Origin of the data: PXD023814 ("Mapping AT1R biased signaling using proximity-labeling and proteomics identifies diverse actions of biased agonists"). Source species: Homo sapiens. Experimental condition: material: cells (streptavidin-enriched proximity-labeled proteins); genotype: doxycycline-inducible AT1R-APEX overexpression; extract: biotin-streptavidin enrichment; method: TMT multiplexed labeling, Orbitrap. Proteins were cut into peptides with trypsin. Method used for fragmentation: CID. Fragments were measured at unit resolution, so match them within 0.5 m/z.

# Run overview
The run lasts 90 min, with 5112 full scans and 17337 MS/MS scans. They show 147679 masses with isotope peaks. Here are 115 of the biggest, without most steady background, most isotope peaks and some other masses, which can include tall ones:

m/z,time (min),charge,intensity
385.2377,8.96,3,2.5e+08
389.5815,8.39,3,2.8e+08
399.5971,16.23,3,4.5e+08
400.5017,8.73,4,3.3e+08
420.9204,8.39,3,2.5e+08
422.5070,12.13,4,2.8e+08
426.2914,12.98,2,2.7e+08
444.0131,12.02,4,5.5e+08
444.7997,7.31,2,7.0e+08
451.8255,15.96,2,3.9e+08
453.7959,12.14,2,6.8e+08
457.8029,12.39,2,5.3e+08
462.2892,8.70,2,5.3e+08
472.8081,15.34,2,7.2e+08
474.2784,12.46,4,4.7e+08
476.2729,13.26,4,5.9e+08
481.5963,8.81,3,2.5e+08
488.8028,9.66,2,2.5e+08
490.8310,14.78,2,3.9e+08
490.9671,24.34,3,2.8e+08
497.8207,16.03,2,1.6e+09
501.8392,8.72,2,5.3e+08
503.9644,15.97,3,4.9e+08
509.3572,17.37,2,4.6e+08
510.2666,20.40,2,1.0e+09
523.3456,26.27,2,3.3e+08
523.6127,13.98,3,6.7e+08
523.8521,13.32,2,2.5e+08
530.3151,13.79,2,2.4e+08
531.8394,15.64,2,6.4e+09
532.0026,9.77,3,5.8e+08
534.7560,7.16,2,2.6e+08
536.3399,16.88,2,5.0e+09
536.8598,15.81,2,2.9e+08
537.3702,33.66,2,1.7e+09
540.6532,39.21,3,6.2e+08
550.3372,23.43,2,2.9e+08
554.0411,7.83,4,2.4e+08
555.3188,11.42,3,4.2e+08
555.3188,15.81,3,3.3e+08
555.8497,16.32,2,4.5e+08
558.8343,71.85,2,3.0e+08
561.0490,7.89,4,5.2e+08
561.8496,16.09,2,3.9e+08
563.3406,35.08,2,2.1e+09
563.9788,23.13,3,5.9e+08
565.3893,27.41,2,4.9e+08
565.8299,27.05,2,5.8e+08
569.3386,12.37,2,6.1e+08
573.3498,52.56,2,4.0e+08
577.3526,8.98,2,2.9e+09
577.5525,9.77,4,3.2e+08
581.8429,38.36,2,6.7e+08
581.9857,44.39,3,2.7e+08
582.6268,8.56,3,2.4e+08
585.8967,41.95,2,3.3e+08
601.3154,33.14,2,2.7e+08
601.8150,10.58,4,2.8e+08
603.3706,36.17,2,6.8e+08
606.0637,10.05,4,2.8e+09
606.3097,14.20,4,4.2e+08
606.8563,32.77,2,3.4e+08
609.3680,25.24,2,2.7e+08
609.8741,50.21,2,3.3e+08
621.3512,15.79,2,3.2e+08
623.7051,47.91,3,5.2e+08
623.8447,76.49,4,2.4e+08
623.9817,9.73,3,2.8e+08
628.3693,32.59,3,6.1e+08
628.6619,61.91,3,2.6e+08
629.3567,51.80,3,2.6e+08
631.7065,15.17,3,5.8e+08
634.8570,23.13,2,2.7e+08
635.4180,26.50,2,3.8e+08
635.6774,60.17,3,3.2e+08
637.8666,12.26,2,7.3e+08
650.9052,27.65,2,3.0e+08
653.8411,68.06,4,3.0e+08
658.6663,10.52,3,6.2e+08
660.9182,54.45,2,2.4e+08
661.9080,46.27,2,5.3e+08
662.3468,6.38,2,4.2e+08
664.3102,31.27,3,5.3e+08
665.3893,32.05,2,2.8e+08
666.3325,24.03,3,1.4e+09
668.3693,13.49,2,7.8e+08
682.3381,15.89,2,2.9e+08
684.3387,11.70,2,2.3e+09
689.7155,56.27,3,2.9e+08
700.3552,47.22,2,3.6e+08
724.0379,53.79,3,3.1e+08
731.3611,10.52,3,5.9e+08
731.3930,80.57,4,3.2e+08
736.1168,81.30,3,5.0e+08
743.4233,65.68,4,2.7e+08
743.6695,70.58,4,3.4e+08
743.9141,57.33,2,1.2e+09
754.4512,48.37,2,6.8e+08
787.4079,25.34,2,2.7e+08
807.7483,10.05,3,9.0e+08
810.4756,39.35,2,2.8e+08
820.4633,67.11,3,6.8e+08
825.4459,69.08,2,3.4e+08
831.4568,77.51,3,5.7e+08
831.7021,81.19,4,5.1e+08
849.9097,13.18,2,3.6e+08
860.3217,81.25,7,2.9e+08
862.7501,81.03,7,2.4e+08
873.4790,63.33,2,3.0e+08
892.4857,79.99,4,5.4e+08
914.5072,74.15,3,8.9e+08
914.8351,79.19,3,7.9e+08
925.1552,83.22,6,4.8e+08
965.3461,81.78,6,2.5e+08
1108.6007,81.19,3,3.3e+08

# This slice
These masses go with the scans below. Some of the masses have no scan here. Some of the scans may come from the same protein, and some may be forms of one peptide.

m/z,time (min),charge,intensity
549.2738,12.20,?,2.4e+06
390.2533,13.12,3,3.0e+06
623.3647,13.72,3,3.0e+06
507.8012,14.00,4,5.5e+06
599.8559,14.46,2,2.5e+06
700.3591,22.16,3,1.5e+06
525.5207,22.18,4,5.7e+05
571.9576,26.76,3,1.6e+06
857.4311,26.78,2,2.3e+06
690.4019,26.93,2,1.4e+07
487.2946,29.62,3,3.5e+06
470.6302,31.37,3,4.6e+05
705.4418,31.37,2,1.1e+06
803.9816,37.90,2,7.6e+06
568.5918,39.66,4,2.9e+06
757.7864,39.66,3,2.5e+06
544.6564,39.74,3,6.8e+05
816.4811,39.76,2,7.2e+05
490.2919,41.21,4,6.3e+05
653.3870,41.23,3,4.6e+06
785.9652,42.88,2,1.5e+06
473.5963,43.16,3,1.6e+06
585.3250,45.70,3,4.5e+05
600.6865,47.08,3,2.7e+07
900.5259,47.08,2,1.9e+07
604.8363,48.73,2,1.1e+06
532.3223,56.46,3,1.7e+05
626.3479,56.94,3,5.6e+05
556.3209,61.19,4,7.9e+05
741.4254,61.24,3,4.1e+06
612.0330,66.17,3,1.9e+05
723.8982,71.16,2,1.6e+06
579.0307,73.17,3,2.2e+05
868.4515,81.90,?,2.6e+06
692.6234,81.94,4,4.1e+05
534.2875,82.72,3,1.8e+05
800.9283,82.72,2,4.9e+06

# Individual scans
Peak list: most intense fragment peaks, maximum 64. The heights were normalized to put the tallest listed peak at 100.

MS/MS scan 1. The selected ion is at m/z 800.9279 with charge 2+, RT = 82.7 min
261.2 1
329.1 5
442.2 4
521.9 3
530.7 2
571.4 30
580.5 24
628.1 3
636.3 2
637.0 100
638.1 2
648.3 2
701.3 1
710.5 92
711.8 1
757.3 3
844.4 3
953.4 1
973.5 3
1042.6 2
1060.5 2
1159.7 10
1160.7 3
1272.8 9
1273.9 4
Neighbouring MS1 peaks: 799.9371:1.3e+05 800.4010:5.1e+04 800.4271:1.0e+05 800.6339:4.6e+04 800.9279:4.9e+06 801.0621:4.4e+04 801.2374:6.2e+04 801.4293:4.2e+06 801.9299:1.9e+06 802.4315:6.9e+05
Best match: (+229.16)-MLSSPVESVLFY, 90%
From: Junction plakoglobin (JUP, P14923)
Ions assigned: {"y_2": 329.1, "y_3": 442.2, "b_4": 648.3, "y_6": 757.3, "b_6": 844.4, "y_8": 953.4, "b_7": 973.5, "b_8-18": 1042.6, "b_8": 1060.5, "b_9": 1159.7, "b_9 M+1": 1160.7, "b_10": 1272.8, "b_10 M+1": 1273.9}

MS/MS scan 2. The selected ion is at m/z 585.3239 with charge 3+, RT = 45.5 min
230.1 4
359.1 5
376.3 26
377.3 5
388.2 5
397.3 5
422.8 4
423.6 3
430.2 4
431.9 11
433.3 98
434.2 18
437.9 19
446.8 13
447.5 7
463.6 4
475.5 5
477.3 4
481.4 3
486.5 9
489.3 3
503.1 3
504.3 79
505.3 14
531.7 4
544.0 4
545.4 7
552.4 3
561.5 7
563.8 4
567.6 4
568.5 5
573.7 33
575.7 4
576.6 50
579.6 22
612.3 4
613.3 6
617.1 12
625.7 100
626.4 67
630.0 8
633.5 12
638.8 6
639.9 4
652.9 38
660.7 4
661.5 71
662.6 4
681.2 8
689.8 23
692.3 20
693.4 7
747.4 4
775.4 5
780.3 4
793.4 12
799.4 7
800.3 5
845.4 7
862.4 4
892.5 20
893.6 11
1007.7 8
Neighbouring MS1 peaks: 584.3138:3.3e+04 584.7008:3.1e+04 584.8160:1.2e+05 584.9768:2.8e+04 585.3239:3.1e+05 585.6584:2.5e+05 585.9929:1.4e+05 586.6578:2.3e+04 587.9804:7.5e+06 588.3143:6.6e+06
Best match: (+229.16)-AMLFTVDNEAGK(+229.16), 99%
From: Alanine--tRNA ligase, cytoplasmic (AARS1, P49588)
Ions assigned: {"y_1": 376.3, "y_1 M+1": 377.3, "y_6(2+)": 431.9, "y_2": 433.3, "y_2 M+1": 434.2, "b_6-18(2+)": 437.9, "b_6(2+)": 446.8, "y_7(2+)": 481.4, "y_3": 504.3, "y_3 M+1": 505.3, "y_8(2+)": 531.7, "b_3": 545.4, "p-18(3+)": 579.6, "b_9(2+)": 625.7, "y_4": 633.5, "b_10(2+)": 661.5, "b_11(2+)": 689.8, "b_4": 692.3, "b_4 M+1": 693.4, "y_5": 747.4, "b_5-18": 775.4, "b_5": 793.4, "y_6-17": 845.4, "y_6": 862.4, "b_6": 892.5, "b_6 M+1": 893.6}

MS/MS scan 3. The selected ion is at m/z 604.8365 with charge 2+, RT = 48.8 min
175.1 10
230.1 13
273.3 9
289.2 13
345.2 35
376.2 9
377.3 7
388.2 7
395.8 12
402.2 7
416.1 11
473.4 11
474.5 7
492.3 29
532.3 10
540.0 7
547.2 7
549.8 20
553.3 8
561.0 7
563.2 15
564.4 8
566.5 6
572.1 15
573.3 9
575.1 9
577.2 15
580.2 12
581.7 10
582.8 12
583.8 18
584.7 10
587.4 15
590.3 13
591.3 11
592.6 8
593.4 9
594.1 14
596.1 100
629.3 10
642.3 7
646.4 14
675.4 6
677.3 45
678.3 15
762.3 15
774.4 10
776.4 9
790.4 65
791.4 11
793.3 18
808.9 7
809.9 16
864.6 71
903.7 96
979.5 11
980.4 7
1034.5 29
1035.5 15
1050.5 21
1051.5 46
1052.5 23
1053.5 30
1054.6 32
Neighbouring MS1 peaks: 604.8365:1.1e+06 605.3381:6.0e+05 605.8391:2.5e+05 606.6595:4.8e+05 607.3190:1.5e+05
Best match: (+229.16)-DAFNLLMR, 99%
From: Choline transporter-like protein 5 (SLC44A5, Q8NCS7)
Ions assigned: {"y_1": 175.1, "y_2-17": 289.2, "b_1": 345.2, "a_2": 388.2, "y_3-17": 402.2, "b_2": 416.1, "y_4": 532.3, "b_3": 563.2, "p-18(2+)": 596.1, "y_5-17": 629.3, "y_5": 646.4, "b_4": 677.3, "b_4 M+1": 678.3, "y_6-17": 776.4, "b_5": 790.4, "b_5 M+1": 791.4, "y_6": 793.3, "y_7": 864.6, "b_6": 903.7, "b_7": 1034.5, "b_7 M+1": 1035.5}

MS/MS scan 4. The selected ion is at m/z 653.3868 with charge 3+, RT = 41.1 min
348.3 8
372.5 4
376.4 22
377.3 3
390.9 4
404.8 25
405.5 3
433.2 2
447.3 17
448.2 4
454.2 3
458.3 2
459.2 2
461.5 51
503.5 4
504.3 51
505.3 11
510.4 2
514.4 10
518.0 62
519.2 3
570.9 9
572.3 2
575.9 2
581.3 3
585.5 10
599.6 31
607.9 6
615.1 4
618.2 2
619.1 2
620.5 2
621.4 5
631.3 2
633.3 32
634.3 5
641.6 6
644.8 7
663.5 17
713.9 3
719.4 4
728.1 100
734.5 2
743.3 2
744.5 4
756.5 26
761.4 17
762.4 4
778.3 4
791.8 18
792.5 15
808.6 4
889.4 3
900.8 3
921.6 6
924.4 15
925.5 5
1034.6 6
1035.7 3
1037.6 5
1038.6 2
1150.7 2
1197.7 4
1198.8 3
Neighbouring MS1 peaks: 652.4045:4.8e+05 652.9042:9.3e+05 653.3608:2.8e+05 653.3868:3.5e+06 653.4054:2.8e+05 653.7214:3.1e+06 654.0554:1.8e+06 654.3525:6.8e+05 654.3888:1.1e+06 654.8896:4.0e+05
Best match: (+229.16)-TLHNLLLYQEGAK(+229.16), 99%
From: Junction plakoglobin (JUP, P14923)
Ions assigned: {"b_4(2+)": 348.3, "y_1": 376.4, "y_1 M+1": 377.3, "b_5(2+)": 404.8, "y_2": 447.3, "y_2 M+1": 448.2, "b_6(2+)": 461.5, "y_3": 504.3, "y_3 M+1": 505.3, "b_7(2+)": 518.0, "y_7(2+)": 519.2, "b_3": 581.3, "b_8(2+)": 599.6, "y_4": 633.3, "y_4 M+1": 634.3, "b_9(2+)": 663.5, "b_10(2+)": 728.1, "b_11(2+)": 756.5, "y_5": 761.4, "y_5 M+1": 762.4, "b_12(2+)": 791.8, "b_5": 808.6, "b_6": 921.6, "y_6": 924.4, "y_6 M+1": 925.5, "b_7": 1034.6, "b_7 M+1": 1035.7, "y_7": 1037.6, "y_7 M+1": 1038.6, "y_8": 1150.7, "b_8": 1197.7, "b_8 M+1": 1198.8}

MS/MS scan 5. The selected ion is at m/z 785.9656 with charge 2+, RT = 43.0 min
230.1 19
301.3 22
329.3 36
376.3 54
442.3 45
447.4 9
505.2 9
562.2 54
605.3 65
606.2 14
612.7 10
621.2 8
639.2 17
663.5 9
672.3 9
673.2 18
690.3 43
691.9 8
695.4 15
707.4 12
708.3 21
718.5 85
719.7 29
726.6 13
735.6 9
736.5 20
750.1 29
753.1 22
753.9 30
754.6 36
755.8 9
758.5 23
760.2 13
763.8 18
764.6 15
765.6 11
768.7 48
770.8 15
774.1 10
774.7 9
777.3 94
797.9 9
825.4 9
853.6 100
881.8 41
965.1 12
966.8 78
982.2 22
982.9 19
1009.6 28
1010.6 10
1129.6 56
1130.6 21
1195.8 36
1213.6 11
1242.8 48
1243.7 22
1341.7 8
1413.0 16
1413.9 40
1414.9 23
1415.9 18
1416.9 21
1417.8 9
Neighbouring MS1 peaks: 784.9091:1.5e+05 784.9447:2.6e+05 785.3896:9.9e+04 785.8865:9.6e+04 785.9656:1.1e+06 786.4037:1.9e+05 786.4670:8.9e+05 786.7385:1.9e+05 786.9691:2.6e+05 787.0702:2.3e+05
Best match: (+229.16)-VLYLYQGEK(+229.16), 99%
From: Constitutive coactivator of peroxisome proliferator-activated receptor gamma (FAM120B, Q96EK7)
Ions assigned: {"a_1": 301.3, "b_1": 329.3, "y_1": 376.3, "b_2": 442.3, "y_2": 505.2, "y_3": 562.2, "b_3": 605.3, "b_3 M+1": 606.2, "y_4": 690.3, "b_4": 718.5, "p-18(2+)": 777.3, "y_5": 853.6, "y_6": 966.8, "b_6": 1009.6, "b_6 M+1": 1010.6, "y_7": 1129.6, "y_7 M+1": 1130.6, "b_8": 1195.8, "y_8": 1242.8, "y_8 M+1": 1243.7}

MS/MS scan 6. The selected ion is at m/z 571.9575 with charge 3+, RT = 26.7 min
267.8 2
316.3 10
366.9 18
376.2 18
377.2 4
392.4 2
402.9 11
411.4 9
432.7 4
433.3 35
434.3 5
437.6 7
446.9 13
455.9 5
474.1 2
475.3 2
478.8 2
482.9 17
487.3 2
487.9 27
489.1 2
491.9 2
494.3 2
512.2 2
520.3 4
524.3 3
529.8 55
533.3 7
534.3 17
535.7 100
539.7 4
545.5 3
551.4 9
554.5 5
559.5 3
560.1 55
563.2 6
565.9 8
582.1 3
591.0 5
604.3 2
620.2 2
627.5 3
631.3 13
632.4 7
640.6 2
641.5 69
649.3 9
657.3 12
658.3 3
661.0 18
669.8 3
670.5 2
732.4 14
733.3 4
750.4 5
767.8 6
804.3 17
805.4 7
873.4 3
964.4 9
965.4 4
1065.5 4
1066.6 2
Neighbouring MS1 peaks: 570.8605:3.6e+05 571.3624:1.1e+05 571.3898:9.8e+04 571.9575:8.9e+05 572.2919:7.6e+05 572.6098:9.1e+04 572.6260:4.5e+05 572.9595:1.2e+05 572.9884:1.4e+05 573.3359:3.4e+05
Best match: (+229.16)-TYYFC(+57.02)TDTGK(+229.16), 99%
From: Pleckstrin homology domain-containing family A member 5 (PLEKHA5, Q9HAU0)
Ions assigned: {"y_5-18(2+)": 366.9, "y_1": 376.2, "y_1 M+1": 377.2, "b_4(2+)": 402.9, "y_2": 433.3, "y_2 M+1": 434.3, "y_6-18(2+)": 446.9, "y_6(2+)": 455.9, "b_5(2+)": 482.9, "b_6-18(2+)": 524.3, "b_6(2+)": 533.3, "y_3": 534.3, "y_4-18": 631.3, "y_4-18 M+1": 632.4, "b_8(2+)": 641.5, "y_4": 649.3, "b_3": 657.3, "b_3 M+1": 658.3, "b_9-18(2+)": 661.0, "b_9(2+)": 669.8, "y_5-18": 732.4, "y_5": 750.4, "b_4": 804.3, "b_4 M+1": 805.4, "b_5": 964.4, "b_5 M+1": 965.4, "b_6": 1065.5, "b_6 M+1": 1066.6}

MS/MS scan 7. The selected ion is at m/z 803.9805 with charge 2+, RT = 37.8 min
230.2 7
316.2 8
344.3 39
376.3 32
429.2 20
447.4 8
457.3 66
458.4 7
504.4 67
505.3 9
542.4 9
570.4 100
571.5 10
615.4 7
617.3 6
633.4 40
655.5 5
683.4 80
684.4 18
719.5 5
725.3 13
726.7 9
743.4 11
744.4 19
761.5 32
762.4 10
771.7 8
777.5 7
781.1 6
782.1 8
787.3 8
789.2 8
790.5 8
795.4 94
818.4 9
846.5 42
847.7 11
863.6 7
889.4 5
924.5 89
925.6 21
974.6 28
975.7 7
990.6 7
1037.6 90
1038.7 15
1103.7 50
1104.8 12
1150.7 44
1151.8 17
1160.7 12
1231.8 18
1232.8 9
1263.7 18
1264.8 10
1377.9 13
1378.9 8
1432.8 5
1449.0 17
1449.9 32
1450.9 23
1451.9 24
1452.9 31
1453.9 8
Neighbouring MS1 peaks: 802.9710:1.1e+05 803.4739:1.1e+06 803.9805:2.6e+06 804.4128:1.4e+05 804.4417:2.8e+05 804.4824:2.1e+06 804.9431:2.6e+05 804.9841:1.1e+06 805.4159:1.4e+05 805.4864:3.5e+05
Against scan 4, this peptide measures about 351.19 Da lighter. Recurring here: scan 4's y_1, y_2, y_3, y_4, y_5, y_6, y_7 and y_8. Moved by the same mass: that scan's b_5 to 457.3 (b_2 here), b_6 to 570.4 (b_3 here), b_7 to 683.4 (b_4 here), b_8 to 846.5 (b_5 here).
Best match: (+229.16)-NLLLYQEGAK(+229.16), 99%
From: Junction plakoglobin (JUP, P14923)
Ions assigned: {"a_1": 316.2, "b_1": 344.3, "y_1": 376.3, "a_2 or y_2-18": 429.2, "y_2": 447.4, "b_2": 457.3, "b_2 M+1": 458.4, "y_3": 504.4, "y_3 M+1": 505.3, "a_3": 542.4, "b_3": 570.4, "b_3 M+1": 571.5, "y_4-18": 615.4, "y_4": 633.4, "a_4": 655.5, "b_4": 683.4, "b_4 M+1": 684.4, "y_5-18": 743.4, "y_5-17": 744.4, "y_5": 761.5, "y_5 M+1": 762.4, "p-18(2+)": 795.4, "b_5": 846.5, "y_6": 924.5, "y_6 M+1": 925.6, "b_6": 974.6, "b_6 M+1": 975.7, "y_7": 1037.6, "y_7 M+1": 1038.7, "b_7": 1103.7, "b_7 M+1": 1104.8, "y_8": 1150.7, "y_8 M+1": 1151.8, "b_8": 1160.7, "b_9": 1231.8, "b_9 M+1": 1232.8, "y_9": 1263.7, "y_9 M+1": 1264.8}

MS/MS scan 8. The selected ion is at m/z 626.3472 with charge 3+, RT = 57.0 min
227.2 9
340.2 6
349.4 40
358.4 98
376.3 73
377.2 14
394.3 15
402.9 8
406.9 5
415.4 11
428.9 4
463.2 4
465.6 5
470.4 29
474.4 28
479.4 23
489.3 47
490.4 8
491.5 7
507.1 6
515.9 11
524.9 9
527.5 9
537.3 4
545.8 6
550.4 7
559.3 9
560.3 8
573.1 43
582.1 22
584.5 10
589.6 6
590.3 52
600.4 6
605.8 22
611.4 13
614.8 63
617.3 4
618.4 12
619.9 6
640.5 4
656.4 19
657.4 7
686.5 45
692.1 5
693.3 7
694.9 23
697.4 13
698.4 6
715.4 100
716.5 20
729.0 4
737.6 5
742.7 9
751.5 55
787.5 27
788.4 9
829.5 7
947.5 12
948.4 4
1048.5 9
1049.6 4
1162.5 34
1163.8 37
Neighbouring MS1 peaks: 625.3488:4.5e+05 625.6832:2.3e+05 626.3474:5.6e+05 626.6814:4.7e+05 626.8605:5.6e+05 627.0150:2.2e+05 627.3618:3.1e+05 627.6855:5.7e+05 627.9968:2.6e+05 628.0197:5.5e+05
Best match: (+229.16)-LEALMC(+57.02)TNPEIK(+229.16), 99%
From: Constitutive coactivator of peroxisome proliferator-activated receptor gamma (FAM120B, Q96EK7)
Ions assigned: {"y_4(2+)": 358.4, "y_1": 376.3, "y_1 M+1": 377.2, "b_5(2+)": 394.3, "y_5(2+)": 415.4, "b_6(2+)": 474.4, "y_2": 489.3, "y_2 M+1": 490.4, "b_7-18(2+)": 515.9, "b_7(2+)": 524.9, "y_7(2+)": 545.8, "b_8-18(2+)": 573.1, "b_8(2+)": 582.1, "y_3-18": 600.4, "y_8(2+)": 611.4, "y_3": 618.4, "b_4": 656.4, "b_4 M+1": 657.4, "y_4-18": 697.4, "y_4": 715.4, "y_4 M+1": 716.5, "b_11(2+)": 751.5, "b_5": 787.5, "b_5 M+1": 788.4, "y_5": 829.5, "b_6": 947.5, "b_6 M+1": 948.4, "b_7": 1048.5, "b_7 M+1": 1049.6, "b_8": 1162.5}

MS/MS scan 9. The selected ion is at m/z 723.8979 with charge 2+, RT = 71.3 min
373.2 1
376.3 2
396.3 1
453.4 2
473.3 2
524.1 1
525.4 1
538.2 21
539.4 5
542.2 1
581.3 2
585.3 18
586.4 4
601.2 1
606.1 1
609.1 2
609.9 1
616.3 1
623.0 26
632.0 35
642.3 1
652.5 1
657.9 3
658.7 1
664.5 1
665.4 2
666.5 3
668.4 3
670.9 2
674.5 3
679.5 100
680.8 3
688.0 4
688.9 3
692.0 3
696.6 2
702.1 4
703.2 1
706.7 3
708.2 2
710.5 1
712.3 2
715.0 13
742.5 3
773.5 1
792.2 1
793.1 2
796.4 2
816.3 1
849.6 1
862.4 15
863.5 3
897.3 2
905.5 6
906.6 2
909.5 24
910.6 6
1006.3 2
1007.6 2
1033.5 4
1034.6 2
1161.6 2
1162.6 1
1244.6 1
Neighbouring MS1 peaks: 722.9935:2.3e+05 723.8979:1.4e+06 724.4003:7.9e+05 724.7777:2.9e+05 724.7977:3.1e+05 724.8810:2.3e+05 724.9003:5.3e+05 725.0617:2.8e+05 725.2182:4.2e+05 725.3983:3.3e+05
Best match: not identified

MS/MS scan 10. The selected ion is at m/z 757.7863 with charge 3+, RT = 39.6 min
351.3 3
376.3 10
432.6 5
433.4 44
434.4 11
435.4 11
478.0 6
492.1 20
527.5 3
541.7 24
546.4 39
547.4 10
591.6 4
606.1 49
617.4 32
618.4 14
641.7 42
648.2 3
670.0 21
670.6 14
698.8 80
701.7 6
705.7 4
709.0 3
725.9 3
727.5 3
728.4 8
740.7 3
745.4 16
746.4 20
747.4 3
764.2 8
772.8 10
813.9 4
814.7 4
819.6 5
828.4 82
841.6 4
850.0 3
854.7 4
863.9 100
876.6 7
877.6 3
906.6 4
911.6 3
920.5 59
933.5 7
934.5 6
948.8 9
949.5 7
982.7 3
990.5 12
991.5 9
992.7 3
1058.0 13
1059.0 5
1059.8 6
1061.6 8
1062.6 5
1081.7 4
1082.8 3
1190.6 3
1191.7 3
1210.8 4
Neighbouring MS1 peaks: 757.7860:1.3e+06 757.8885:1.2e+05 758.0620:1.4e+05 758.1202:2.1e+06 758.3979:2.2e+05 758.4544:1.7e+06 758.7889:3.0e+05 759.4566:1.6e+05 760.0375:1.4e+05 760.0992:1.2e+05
Best match: (+229.16)-NK(+229.16)PAIVEAGGMQALGK(+229.16), 99%
From: Junction plakoglobin (JUP, P14923)
Ions assigned: {"b_2(2+)": 351.3, "y_1": 376.3, "y_2": 433.4, "y_2 M+1": 434.4, "b_4(2+)": 435.4, "b_5(2+)": 492.1, "b_6(2+)": 541.7, "y_3": 546.4, "y_3 M+1": 547.4, "b_7(2+)": 606.1, "y_4": 617.4, "y_4 M+1": 618.4, "b_8(2+)": 641.7, "b_9(2+)": 670.0, "b_10(2+)": 698.8, "y_5-18": 727.5, "y_5-17 or y_13-18(2+)": 728.4, "y_5": 745.4, "b_11(2+)": 764.2, "b_12(2+)": 828.4, "b_13(2+)": 863.9, "y_6": 876.6, "y_6 M+1": 877.6, "b_14(2+)": 920.5, "y_7": 933.5, "b_15(2+)": 948.8, "b_5": 982.7, "y_8": 990.5, "y_8 M+1": 991.5, "y_9": 1061.6, "y_9 M+1": 1062.6, "b_6": 1081.7, "b_6 M+1": 1082.8, "y_10": 1190.6, "b_7": 1210.8}

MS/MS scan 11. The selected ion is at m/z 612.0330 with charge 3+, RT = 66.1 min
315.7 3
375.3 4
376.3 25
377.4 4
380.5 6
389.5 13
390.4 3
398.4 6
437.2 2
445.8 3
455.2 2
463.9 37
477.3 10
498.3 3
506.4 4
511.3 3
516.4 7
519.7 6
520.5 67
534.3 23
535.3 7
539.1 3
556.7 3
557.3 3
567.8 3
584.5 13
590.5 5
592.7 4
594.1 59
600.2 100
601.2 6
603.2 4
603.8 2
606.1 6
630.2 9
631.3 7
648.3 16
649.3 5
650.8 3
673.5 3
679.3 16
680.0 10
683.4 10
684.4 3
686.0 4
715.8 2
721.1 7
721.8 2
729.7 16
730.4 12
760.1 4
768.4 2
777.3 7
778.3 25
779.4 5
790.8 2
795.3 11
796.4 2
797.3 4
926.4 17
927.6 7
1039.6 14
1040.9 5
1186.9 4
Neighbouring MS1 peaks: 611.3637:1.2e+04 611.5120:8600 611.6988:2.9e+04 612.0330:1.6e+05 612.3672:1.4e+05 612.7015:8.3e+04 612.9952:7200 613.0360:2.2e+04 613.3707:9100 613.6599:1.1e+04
Best match: (+229.16)-QLIVNEIFNGTK(+229.16), 99%
From: Protein XRP2 (RP2, O75695)
Ions assigned: {"y_1": 376.3, "y_1 M+1": 377.4, "b_6(2+)": 463.9, "y_2": 477.3, "y_3-18": 516.4, "b_7(2+)": 520.5, "y_3": 534.3, "y_3 M+1": 535.3, "b_3": 584.5, "b_8(2+)": 594.1, "y_4-18": 630.2, "y_4": 648.3, "y_4 M+1": 649.3, "b_9(2+)": 650.8, "b_10(2+)": 679.3, "b_4": 683.4, "b_4 M+1": 684.4, "y_5": 795.3, "y_5 M+1": 796.4, "b_6": 926.4, "b_6 M+1": 927.6, "b_7": 1039.6}

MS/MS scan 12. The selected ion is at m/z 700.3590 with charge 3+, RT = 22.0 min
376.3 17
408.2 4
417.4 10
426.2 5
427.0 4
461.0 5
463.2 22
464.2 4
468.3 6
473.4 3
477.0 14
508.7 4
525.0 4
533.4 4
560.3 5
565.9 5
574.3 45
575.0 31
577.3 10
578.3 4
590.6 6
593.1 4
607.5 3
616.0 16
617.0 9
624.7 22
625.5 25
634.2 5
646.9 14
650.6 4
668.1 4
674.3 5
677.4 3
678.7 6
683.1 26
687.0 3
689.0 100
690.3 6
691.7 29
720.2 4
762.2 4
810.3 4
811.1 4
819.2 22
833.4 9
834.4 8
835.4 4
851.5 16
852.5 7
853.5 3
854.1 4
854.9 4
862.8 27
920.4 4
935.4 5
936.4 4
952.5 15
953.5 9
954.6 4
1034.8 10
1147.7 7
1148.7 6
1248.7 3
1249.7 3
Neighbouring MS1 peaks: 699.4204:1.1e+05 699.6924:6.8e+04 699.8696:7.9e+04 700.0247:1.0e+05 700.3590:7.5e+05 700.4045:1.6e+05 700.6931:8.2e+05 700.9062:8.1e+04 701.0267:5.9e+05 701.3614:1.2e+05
Best match: (+229.16)-C(+57.02)ATGTLSNLTC(+57.02)NNSK(+229.16), 99%
From: Junction plakoglobin (JUP, P14923)
Ions assigned: {"y_1": 376.3, "b_6(2+) or y_5-18(2+)": 417.4, "y_2": 463.2, "y_2 M+1": 464.2, "y_6(2+)": 477.0, "y_7(2+)": 533.4, "b_9(2+)": 574.3, "y_3": 577.3, "y_3 M+1": 578.3, "y_8(2+)": 590.6, "b_10-18(2+)": 616.0, "b_10(2+) or y_9-18(2+)": 624.7, "y_10(2+)": 690.3, "y_4": 691.7, "b_5": 720.2, "b_13(2+)": 819.2, "b_6": 833.4, "y_5": 851.5, "y_5 M+1": 852.5, "b_14(2+)": 862.8, "b_7": 920.4, "y_6": 952.5, "y_6 M+1": 953.5, "b_9": 1147.7, "b_9 M+1": 1148.7, "b_10": 1248.7, "b_10 M+1": 1249.7}

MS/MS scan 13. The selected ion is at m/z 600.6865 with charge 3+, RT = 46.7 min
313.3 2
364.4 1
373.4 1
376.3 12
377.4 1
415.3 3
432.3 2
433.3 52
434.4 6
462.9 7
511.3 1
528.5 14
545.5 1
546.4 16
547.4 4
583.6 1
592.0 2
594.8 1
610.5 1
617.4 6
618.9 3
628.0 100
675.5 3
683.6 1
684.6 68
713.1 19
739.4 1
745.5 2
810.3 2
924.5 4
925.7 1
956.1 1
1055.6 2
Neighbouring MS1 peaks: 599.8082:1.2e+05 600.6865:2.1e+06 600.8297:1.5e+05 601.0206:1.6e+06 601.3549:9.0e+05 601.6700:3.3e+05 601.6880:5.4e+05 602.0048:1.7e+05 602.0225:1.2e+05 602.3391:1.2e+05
Against scan 10, this peptide measures about 471.30 Da lighter. Shared peaks include scan 10's y_1, y_2, y_3 and y_4. Moved by the same mass, divided by the ion's charge: that scan's b_10(2+) to 462.9 (b_8(2+) here), b_11(2+) to 528.5 (b_9(2+) here), b_13(2+) to 628.0 (b_11(2+) here), b_14(2+) to 684.6 (b_12(2+) here), b_15(2+) to 713.1 (b_13(2+) here).
Best match: (+229.16)-PAIVEAGGMQALGK(+229.16), 99%
From: Junction plakoglobin (JUP, P14923)
Ions assigned: {"y_1": 376.3, "y_1 M+1": 377.4, "y_2-18": 415.3, "y_2": 433.3, "b_8(2+)": 462.9, "b_9(2+)": 528.5, "y_3": 546.4, "y_3 M+1": 547.4, "y_4": 617.4, "b_11-18(2+)": 618.9, "b_11(2+)": 628.0, "b_12-18(2+)": 675.5, "b_12(2+)": 684.6, "b_13(2+)": 713.1, "b_8": 924.5, "b_8 M+1": 925.7, "b_9": 1055.6}

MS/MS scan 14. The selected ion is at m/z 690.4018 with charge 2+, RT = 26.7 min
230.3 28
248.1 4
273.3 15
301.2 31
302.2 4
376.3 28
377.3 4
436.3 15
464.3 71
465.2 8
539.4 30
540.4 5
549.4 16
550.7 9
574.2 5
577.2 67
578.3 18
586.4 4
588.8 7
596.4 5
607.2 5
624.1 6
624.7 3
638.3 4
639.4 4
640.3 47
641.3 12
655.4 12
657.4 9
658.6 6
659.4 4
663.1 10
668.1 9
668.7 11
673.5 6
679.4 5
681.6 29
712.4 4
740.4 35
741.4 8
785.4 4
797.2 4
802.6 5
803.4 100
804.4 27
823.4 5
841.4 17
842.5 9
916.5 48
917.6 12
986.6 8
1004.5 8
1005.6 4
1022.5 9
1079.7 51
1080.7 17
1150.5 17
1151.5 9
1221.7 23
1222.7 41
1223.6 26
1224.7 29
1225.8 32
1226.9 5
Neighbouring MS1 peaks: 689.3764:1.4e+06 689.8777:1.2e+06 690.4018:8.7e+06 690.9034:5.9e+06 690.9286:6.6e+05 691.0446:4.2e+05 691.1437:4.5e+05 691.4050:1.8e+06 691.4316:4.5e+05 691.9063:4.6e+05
Best match: (+229.16)-AYIYTYK(+229.16), 99%
From: Cell death-inducing p53-target protein 1 (CDIP1, Q9H305)
Ions assigned: {"a_1": 273.3, "b_1": 301.2, "y_1": 376.3, "y_1 M+1": 377.3, "a_2": 436.3, "b_2": 464.3, "b_2 M+1": 465.2, "y_2": 539.4, "a_3": 549.4, "b_3": 577.2, "b_3 M+1": 578.3, "y_3": 640.3, "y_3 M+1": 641.3, "p-18(2+)": 681.6, "a_4": 712.4, "b_4": 740.4, "b_4 M+1": 741.4, "y_4-18": 785.4, "y_4": 803.4, "y_4 M+1": 804.4, "b_5-18": 823.4, "b_5": 841.4, "b_5 M+1": 842.5, "y_5": 916.5, "y_5 M+1": 917.6, "b_6-18": 986.6, "b_6": 1004.5, "b_6 M+1": 1005.6, "y_6": 1079.7, "y_6 M+1": 1080.7}

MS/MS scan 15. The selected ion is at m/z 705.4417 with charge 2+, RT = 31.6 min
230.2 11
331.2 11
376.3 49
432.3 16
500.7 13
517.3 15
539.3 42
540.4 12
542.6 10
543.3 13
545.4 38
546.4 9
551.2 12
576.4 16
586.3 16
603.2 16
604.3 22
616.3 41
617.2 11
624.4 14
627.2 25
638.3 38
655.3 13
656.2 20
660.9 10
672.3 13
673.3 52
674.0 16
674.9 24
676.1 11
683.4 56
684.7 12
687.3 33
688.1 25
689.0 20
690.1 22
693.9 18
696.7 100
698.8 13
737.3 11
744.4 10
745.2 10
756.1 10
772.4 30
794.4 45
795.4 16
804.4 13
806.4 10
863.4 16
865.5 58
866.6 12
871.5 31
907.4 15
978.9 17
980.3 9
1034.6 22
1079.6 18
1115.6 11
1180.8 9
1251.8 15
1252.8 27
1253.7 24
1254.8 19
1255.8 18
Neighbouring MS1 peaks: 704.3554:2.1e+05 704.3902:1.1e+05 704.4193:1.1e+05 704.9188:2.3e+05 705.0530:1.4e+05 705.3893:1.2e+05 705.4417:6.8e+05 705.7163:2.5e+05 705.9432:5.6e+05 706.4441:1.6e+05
Best match: (+229.16)-TTIAGVVYK(+229.16), 99%
From: Proteasome subunit beta type-7 (PSMB7, Q99436)
Ions assigned: {"b_1": 331.2, "y_1": 376.3, "b_2": 432.3, "a_3": 517.3, "y_2": 539.3, "b_3": 545.4, "b_3 M+1": 546.4, "b_4": 616.3, "b_4 M+1": 617.2, "y_3": 638.3, "b_5-18": 655.3, "b_5": 673.3, "p-18(2+)": 696.7, "y_4": 737.3, "a_6": 744.4, "b_6": 772.4, "y_5": 794.4, "y_5 M+1": 795.4, "y_6": 865.5, "y_6 M+1": 866.6, "b_7": 871.5, "b_8": 1034.6, "y_8": 1079.6}

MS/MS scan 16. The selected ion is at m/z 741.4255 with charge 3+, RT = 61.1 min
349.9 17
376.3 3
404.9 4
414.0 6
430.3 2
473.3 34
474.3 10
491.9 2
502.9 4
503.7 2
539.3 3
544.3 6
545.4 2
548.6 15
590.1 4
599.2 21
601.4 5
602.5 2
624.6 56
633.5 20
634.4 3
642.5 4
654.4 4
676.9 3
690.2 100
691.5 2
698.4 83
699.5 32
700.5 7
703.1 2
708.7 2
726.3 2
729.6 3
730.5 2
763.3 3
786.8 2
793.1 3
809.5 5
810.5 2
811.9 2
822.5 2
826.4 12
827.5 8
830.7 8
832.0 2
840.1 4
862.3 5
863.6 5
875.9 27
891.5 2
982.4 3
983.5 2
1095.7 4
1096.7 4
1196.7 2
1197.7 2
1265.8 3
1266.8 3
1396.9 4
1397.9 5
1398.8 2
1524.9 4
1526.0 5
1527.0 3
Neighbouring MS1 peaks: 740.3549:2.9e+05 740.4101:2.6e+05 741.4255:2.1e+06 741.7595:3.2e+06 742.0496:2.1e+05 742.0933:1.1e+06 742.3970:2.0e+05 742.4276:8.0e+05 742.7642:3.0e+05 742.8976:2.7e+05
Best match: (+229.16)-PLVDPAC(+57.02)ITSIQPGAPK(+229.16), 99%
From: Serine/threonine-protein kinase PAK 4 (PAK4, O96013)
Ions assigned: {"y_5(2+)": 349.9, "y_1": 376.3, "y_2": 473.3, "y_2 M+1": 474.3, "b_3": 539.3, "y_3": 544.3, "y_3 M+1": 545.4, "b_8(2+)": 548.6, "b_9(2+)": 599.2, "y_4": 601.4, "y_4 M+1": 602.5, "b_10-18(2+)": 633.5, "b_10(2+)": 642.5, "b_4": 654.4, "b_11-18(2+)": 690.2, "y_5": 698.4, "y_5 M+1": 699.5, "y_6-17": 809.5, "y_6-17 M+1": 810.5, "b_6": 822.5, "y_6": 826.4, "y_6 M+1": 827.5, "b_14(2+)": 840.1, "b_15(2+)": 875.9, "b_7": 982.4, "b_7 M+1": 983.5, "b_8": 1095.7, "b_9": 1196.7, "b_10-18": 1265.8, "b_11": 1396.9, "b_12": 1524.9, "b_12 M+1": 1526.0}

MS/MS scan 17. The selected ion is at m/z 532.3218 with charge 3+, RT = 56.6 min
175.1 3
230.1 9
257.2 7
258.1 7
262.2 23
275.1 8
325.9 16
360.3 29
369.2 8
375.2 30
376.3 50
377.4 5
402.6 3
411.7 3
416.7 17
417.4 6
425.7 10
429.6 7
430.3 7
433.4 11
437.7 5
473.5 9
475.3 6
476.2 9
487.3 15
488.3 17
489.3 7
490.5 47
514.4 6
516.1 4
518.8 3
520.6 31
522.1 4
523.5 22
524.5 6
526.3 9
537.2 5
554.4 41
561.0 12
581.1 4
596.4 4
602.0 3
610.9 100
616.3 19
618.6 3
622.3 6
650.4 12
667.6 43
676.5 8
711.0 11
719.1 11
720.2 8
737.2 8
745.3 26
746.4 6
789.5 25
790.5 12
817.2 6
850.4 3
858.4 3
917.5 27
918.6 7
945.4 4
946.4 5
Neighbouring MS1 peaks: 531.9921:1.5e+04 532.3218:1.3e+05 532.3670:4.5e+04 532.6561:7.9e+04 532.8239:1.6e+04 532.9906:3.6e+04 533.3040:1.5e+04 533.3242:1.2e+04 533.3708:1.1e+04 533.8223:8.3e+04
Best match: (+229.16)-HGILSIEQLISR, 99%
From: Golgi pH regulator A (GPR89A, B7ZAQ6)
Ions assigned: {"y_1": 175.1, "y_2": 262.2, "b_4(2+)": 325.9, "b_5(2+)": 369.2, "y_3": 375.2, "b_6(2+)": 425.7, "y_8(2+)": 473.5, "y_4": 488.3, "y_4 M+1": 489.3, "b_7(2+)": 490.5, "p-18(3+)": 526.3, "b_3": 537.2, "b_8(2+)": 554.4, "b_9(2+)": 610.9, "y_5": 616.3, "b_4": 650.4, "b_10(2+)": 667.6, "b_11(2+)": 711.0, "y_6": 745.3, "y_6 M+1": 746.4, "b_6": 850.4, "y_8": 945.4}

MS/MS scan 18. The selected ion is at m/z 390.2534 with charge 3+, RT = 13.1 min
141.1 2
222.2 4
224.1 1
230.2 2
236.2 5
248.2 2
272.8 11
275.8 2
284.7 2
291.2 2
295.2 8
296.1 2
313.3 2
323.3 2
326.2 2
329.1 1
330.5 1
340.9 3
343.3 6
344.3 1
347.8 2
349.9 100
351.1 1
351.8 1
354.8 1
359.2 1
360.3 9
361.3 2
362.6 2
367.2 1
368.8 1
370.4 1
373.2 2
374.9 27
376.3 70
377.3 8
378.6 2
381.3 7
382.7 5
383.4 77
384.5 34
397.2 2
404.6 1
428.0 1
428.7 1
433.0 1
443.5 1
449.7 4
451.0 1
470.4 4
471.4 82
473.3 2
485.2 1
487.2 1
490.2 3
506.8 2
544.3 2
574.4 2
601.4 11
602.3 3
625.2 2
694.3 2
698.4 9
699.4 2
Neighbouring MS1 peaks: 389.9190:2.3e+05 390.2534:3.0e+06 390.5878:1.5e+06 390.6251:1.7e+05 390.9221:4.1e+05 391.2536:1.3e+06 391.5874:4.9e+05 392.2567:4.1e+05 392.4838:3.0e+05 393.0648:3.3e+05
Relative to scan 16, the neutral mass is about 1053.52 Da lighter. Recurring here: that scan's y_1, y_3, y_4, y_5 and y_5(2+). Moved by the same mass: that scan's b_11 to 343.3 (b_1 here), b_12 to 471.4 (b_2 here).
Best match: (+229.16)-IQPGAPK(+229.16), 99%
From: Serine/threonine-protein kinase PAK 4 (PAK4, O96013)
Ions assigned: {"y_3(2+)": 272.8, "b_1": 343.3, "y_5(2+)": 349.9, "y_1": 376.3, "y_1 M+1": 377.3, "b_6(2+)": 397.2, "b_2": 471.4, "y_3": 544.3, "y_4": 601.4, "y_4 M+1": 602.3, "y_5": 698.4, "y_5 M+1": 699.4}

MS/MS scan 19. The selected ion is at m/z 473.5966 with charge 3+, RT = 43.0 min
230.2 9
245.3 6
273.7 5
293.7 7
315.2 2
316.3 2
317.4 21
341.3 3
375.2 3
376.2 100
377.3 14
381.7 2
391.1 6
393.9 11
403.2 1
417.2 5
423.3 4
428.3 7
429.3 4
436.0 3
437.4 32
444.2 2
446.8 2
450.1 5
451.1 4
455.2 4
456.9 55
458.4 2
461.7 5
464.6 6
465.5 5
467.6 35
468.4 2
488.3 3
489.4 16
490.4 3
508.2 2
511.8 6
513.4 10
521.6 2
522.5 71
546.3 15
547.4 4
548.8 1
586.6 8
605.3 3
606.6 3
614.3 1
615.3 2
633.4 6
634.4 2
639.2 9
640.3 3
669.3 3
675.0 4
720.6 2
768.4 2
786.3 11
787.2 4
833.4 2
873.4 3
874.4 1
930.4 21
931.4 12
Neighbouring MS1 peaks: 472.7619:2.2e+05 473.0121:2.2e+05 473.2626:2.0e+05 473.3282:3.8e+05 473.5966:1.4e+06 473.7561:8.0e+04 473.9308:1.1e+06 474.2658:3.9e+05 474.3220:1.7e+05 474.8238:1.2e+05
Best match: (+229.16)-DYMFSGLK(+229.16), 99%
From: Protein XRP2 (RP2, O75695)
Ions assigned: {"y_3(2+)": 273.7, "y_4(2+)": 317.4, "y_1": 376.2, "y_1 M+1": 377.3, "b_4(2+)": 393.9, "b_5(2+)": 437.4, "p-18(3+)": 467.6, "y_2": 489.4, "y_2 M+1": 490.4, "b_2": 508.2, "b_7-18(2+)": 513.4, "b_7(2+)": 522.5, "y_3": 546.3, "y_3 M+1": 547.4, "y_4": 633.4, "y_4 M+1": 634.4, "b_3": 639.2, "b_3 M+1": 640.3, "b_4": 786.3, "b_4 M+1": 787.2, "b_5": 873.4, "b_5 M+1": 874.4, "b_6": 930.4, "b_6 M+1": 931.4}

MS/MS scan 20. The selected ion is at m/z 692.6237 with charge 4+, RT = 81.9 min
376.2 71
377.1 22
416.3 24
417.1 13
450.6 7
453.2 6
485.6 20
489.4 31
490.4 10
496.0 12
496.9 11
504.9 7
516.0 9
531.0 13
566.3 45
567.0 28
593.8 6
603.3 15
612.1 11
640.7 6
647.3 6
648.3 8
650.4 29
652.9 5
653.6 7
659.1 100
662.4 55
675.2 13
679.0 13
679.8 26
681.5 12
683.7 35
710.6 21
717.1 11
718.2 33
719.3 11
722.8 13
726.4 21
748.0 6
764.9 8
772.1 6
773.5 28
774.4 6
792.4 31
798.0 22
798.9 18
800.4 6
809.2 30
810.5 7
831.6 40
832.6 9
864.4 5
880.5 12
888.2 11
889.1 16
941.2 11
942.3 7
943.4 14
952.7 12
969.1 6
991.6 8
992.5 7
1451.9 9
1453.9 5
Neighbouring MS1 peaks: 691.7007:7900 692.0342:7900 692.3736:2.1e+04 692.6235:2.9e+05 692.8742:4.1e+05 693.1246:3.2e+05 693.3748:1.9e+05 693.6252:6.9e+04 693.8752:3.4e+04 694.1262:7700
Best match: (+229.16)-LEVFLC(+57.02)C(+57.02)ATQPIIESSSNIK(+229.16), 99%
From: Protein XRP2 (RP2, O75695)
Ions assigned: {"y_1": 376.2, "y_1 M+1": 377.1, "b_5(2+)": 416.3, "y_2": 489.4, "y_2 M+1": 490.4, "y_3": 603.3, "y_10(2+)": 659.1, "b_9(2+)": 662.4, "b_4": 718.2, "b_4 M+1": 719.3, "y_11(2+)": 722.8, "b_10(2+)": 726.4, "y_12(2+)": 773.5, "y_13(2+)": 809.2, "b_12(2+) or b_5": 831.6, "y_6": 864.4, "b_13(2+)": 888.2, "y_14(2+)": 889.1, "b_14-18(2+)": 943.4, "b_14(2+)": 952.7, "y_15(2+)": 969.1, "b_6": 991.6}

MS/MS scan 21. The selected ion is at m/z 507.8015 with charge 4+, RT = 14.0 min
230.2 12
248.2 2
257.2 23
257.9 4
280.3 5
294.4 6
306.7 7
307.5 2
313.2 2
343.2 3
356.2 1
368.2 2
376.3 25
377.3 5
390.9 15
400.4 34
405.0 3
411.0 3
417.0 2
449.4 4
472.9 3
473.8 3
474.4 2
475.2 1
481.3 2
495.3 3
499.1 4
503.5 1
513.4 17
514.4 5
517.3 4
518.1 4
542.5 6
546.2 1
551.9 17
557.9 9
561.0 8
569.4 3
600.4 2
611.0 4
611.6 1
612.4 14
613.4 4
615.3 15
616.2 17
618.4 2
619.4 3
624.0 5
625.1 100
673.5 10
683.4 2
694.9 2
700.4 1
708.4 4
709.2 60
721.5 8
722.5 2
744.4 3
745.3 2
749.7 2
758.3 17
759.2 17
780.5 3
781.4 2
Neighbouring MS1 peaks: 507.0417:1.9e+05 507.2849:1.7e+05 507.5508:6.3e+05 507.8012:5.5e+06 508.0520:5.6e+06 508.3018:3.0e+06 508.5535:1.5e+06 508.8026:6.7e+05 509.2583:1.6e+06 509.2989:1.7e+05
Best match: (+229.16)-K(+229.16)PDFSSQPAVHK(+229.16), 99%
From: Fibroblast growth factor receptor 2 (FGFR2, P21802)
Ions assigned: {"y_2(2+)": 257.2, "y_1": 376.3, "y_1 M+1": 377.3, "y_5(2+)": 390.9, "b_3(2+)": 400.4, "y_2": 513.4, "y_2 M+1": 514.4, "b_6-18(2+) or b_11(3+)": 551.9, "b_6(2+)": 561.0, "y_3": 612.4, "y_3 M+1": 613.4, "y_9(2+)": 615.3, "b_7(2+)": 625.1, "b_8(2+)": 673.5, "b_9(2+)": 709.2, "y_11(2+)": 721.5, "b_10(2+)": 758.3, "y_5": 780.5}

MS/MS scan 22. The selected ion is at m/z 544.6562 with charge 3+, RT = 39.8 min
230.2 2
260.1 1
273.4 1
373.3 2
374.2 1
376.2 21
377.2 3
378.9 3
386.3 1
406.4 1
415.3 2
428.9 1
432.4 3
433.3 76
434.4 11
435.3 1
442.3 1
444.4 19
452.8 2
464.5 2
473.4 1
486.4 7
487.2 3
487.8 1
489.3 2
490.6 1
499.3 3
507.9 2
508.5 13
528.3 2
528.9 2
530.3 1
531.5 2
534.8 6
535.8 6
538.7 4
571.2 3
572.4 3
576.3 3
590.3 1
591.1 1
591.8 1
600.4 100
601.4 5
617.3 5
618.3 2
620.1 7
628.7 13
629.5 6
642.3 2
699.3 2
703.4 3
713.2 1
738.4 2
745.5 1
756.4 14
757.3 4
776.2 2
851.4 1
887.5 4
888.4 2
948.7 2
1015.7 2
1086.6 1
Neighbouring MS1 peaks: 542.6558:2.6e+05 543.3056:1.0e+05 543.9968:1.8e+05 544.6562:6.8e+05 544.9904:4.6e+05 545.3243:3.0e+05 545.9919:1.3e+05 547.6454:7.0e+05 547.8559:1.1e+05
Compared with scan 13, the neutral mass is about 168.09 Da lighter. The peaks in common include scan 13's y_1, y_2 and y_4. Moved by the same mass, divided by the ion's charge: scan 13's b_8 to 756.4 (b_6 here), b_8(2+) to 378.9 (b_6(2+) here), b_9 to 887.5 (b_7 here), b_9(2+) to 444.4 (b_7(2+) here), b_12(2+) to 600.4 (b_10(2+) here).
Best match: (+229.16)-IVEAGGMQALGK(+229.16), 99%
From: Junction plakoglobin (JUP, P14923)
Ions assigned: {"y_5(2+)": 373.3, "y_1": 376.2, "y_1 M+1": 377.2, "b_6(2+)": 378.9, "y_2-18": 415.3, "y_2": 433.3, "y_2 M+1": 434.4, "b_7(2+)": 444.4, "b_8-18(2+)": 499.3, "b_8(2+)": 508.5, "b_9-18(2+)": 534.8, "p-18(3+)": 538.7, "b_3": 571.2, "b_10(2+)": 600.4, "y_4": 617.3, "y_4 M+1": 618.3, "b_11(2+)": 628.7, "b_6": 756.4, "b_6 M+1": 757.3, "b_7": 887.5, "b_7 M+1": 888.4, "b_9": 1086.6}

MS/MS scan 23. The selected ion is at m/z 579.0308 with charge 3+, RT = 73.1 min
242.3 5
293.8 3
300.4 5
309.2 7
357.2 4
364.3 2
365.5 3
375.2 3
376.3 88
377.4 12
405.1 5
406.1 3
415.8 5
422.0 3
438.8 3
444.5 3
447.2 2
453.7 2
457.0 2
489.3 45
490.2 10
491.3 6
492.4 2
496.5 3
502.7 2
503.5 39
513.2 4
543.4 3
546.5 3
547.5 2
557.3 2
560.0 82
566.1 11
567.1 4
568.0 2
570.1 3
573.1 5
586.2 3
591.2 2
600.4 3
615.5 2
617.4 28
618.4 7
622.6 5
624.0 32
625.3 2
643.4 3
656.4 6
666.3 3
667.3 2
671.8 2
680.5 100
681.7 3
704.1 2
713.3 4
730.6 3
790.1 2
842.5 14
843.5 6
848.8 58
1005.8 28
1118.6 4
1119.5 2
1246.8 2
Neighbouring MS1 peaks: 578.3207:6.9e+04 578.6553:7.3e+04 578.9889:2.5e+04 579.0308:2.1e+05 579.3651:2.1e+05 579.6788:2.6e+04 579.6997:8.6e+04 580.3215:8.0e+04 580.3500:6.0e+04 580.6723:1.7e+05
Best match: (+229.16)-TVLIGEYLQIK(+229.16), 99%
From: Fibroblast growth factor receptor 2 (FGFR2, P21802)
Ions assigned: {"y_3(2+)": 309.2, "b_5(2+)": 357.2, "y_1": 376.3, "y_1 M+1": 377.4, "y_2": 489.3, "y_2 M+1": 490.2, "b_7(2+)": 503.5, "b_3": 543.4, "b_8(2+)": 560.0, "y_3-17": 600.4, "y_3": 617.4, "y_3 M+1": 618.4, "b_9(2+)": 624.0, "b_4": 656.4, "b_10(2+)": 680.5, "y_4": 730.6, "b_6": 842.5, "b_6 M+1": 843.5, "b_8": 1118.6, "b_8 M+1": 1119.5, "b_9": 1246.8}

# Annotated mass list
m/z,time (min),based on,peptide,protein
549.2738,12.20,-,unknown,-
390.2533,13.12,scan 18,(+229.16)-IQPGAPK(+229.16),PAK4
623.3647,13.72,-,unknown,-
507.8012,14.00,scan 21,(+229.16)-K(+229.16)PDFSSQPAVHK(+229.16),FGFR2
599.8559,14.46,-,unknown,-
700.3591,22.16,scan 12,(+229.16)-C(+57.02)ATGTLSNLTC(+57.02)NNSK(+229.16),JUP
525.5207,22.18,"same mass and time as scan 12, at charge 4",(+229.16)-C(+57.02)ATGTLSNLTC(+57.02)NNSK(+229.16),JUP
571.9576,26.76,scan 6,(+229.16)-TYYFC(+57.02)TDTGK(+229.16),PLEKHA5
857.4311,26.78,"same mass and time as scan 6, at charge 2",(+229.16)-TYYFC(+57.02)TDTGK(+229.16),PLEKHA5
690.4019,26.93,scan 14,(+229.16)-AYIYTYK(+229.16),CDIP1
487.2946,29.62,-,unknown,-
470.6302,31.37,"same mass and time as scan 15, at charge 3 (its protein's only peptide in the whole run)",(+229.16)-TTIAGVVYK(+229.16),PSMB7 (rests on one peptide)
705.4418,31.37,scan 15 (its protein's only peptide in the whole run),(+229.16)-TTIAGVVYK(+229.16),PSMB7 (rests on one peptide)
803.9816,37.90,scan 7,(+229.16)-NLLLYQEGAK(+229.16),JUP
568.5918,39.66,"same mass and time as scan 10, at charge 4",(+229.16)-NK(+229.16)PAIVEAGGMQALGK(+229.16),JUP
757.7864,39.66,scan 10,(+229.16)-NK(+229.16)PAIVEAGGMQALGK(+229.16),JUP
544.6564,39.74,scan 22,(+229.16)-IVEAGGMQALGK(+229.16),JUP
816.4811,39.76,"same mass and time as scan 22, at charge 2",(+229.16)-IVEAGGMQALGK(+229.16),JUP
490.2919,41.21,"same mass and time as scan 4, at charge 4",(+229.16)-TLHNLLLYQEGAK(+229.16),JUP
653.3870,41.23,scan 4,(+229.16)-TLHNLLLYQEGAK(+229.16),JUP
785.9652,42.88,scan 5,(+229.16)-VLYLYQGEK(+229.16),FAM120B
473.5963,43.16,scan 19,(+229.16)-DYMFSGLK(+229.16),RP2
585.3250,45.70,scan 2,(+229.16)-AMLFTVDNEAGK(+229.16),AARS1
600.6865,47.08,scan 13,(+229.16)-PAIVEAGGMQALGK(+229.16),JUP
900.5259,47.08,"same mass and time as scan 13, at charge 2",(+229.16)-PAIVEAGGMQALGK(+229.16),JUP
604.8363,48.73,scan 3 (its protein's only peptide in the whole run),(+229.16)-DAFNLLMR,SLC44A5 (rests on one peptide)
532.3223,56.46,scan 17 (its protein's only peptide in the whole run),(+229.16)-HGILSIEQLISR,GPR89A (rests on one peptide)
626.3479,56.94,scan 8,(+229.16)-LEALMC(+57.02)TNPEIK(+229.16),FAM120B
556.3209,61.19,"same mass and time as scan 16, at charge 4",(+229.16)-PLVDPAC(+57.02)ITSIQPGAPK(+229.16),PAK4
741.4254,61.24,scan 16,(+229.16)-PLVDPAC(+57.02)ITSIQPGAPK(+229.16),PAK4
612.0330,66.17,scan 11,(+229.16)-QLIVNEIFNGTK(+229.16),RP2
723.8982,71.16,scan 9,unknown,-
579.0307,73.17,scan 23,(+229.16)-TVLIGEYLQIK(+229.16),FGFR2
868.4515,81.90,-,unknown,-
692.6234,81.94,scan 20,(+229.16)-LEVFLC(+57.02)C(+57.02)ATQPIIESSSNIK(+229.16),RP2
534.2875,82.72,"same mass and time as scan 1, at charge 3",(+229.16)-MLSSPVESVLFY,JUP
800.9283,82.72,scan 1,(+229.16)-MLSSPVESVLFY,JUP

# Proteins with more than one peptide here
- Scans 1, 4, 7, 10, 12, 13 and 22: 7 peptides of Junction plakoglobin (JUP, P14923). These scans cover residues 234-245, 249-261, 344-359 and 410-424 of its 745 residues.
- Scans 5 and 8: 2 peptides of Constitutive coactivator of peroxisome proliferator-activated receptor gamma (FAM120B, Q96EK7). These scans cover residues 274-282 and 542-553 of its 910 residues.
- Scans 11, 19 and 20: 3 peptides of Protein XRP2 (RP2, O75695). These scans cover residues 39-46, 125-144 and 312-323 of its 350 residues.
- Scans 16 and 18: 2 peptides of Serine/threonine-protein kinase PAK 4 (PAK4, O96013). These scans cover residues 52-68 of its 591 residues.
- Scans 21 and 23: 2 peptides of Fibroblast growth factor receptor 2 (FGFR2, P21802). These scans cover residues 85-95 and 406-417 of its 821 residues.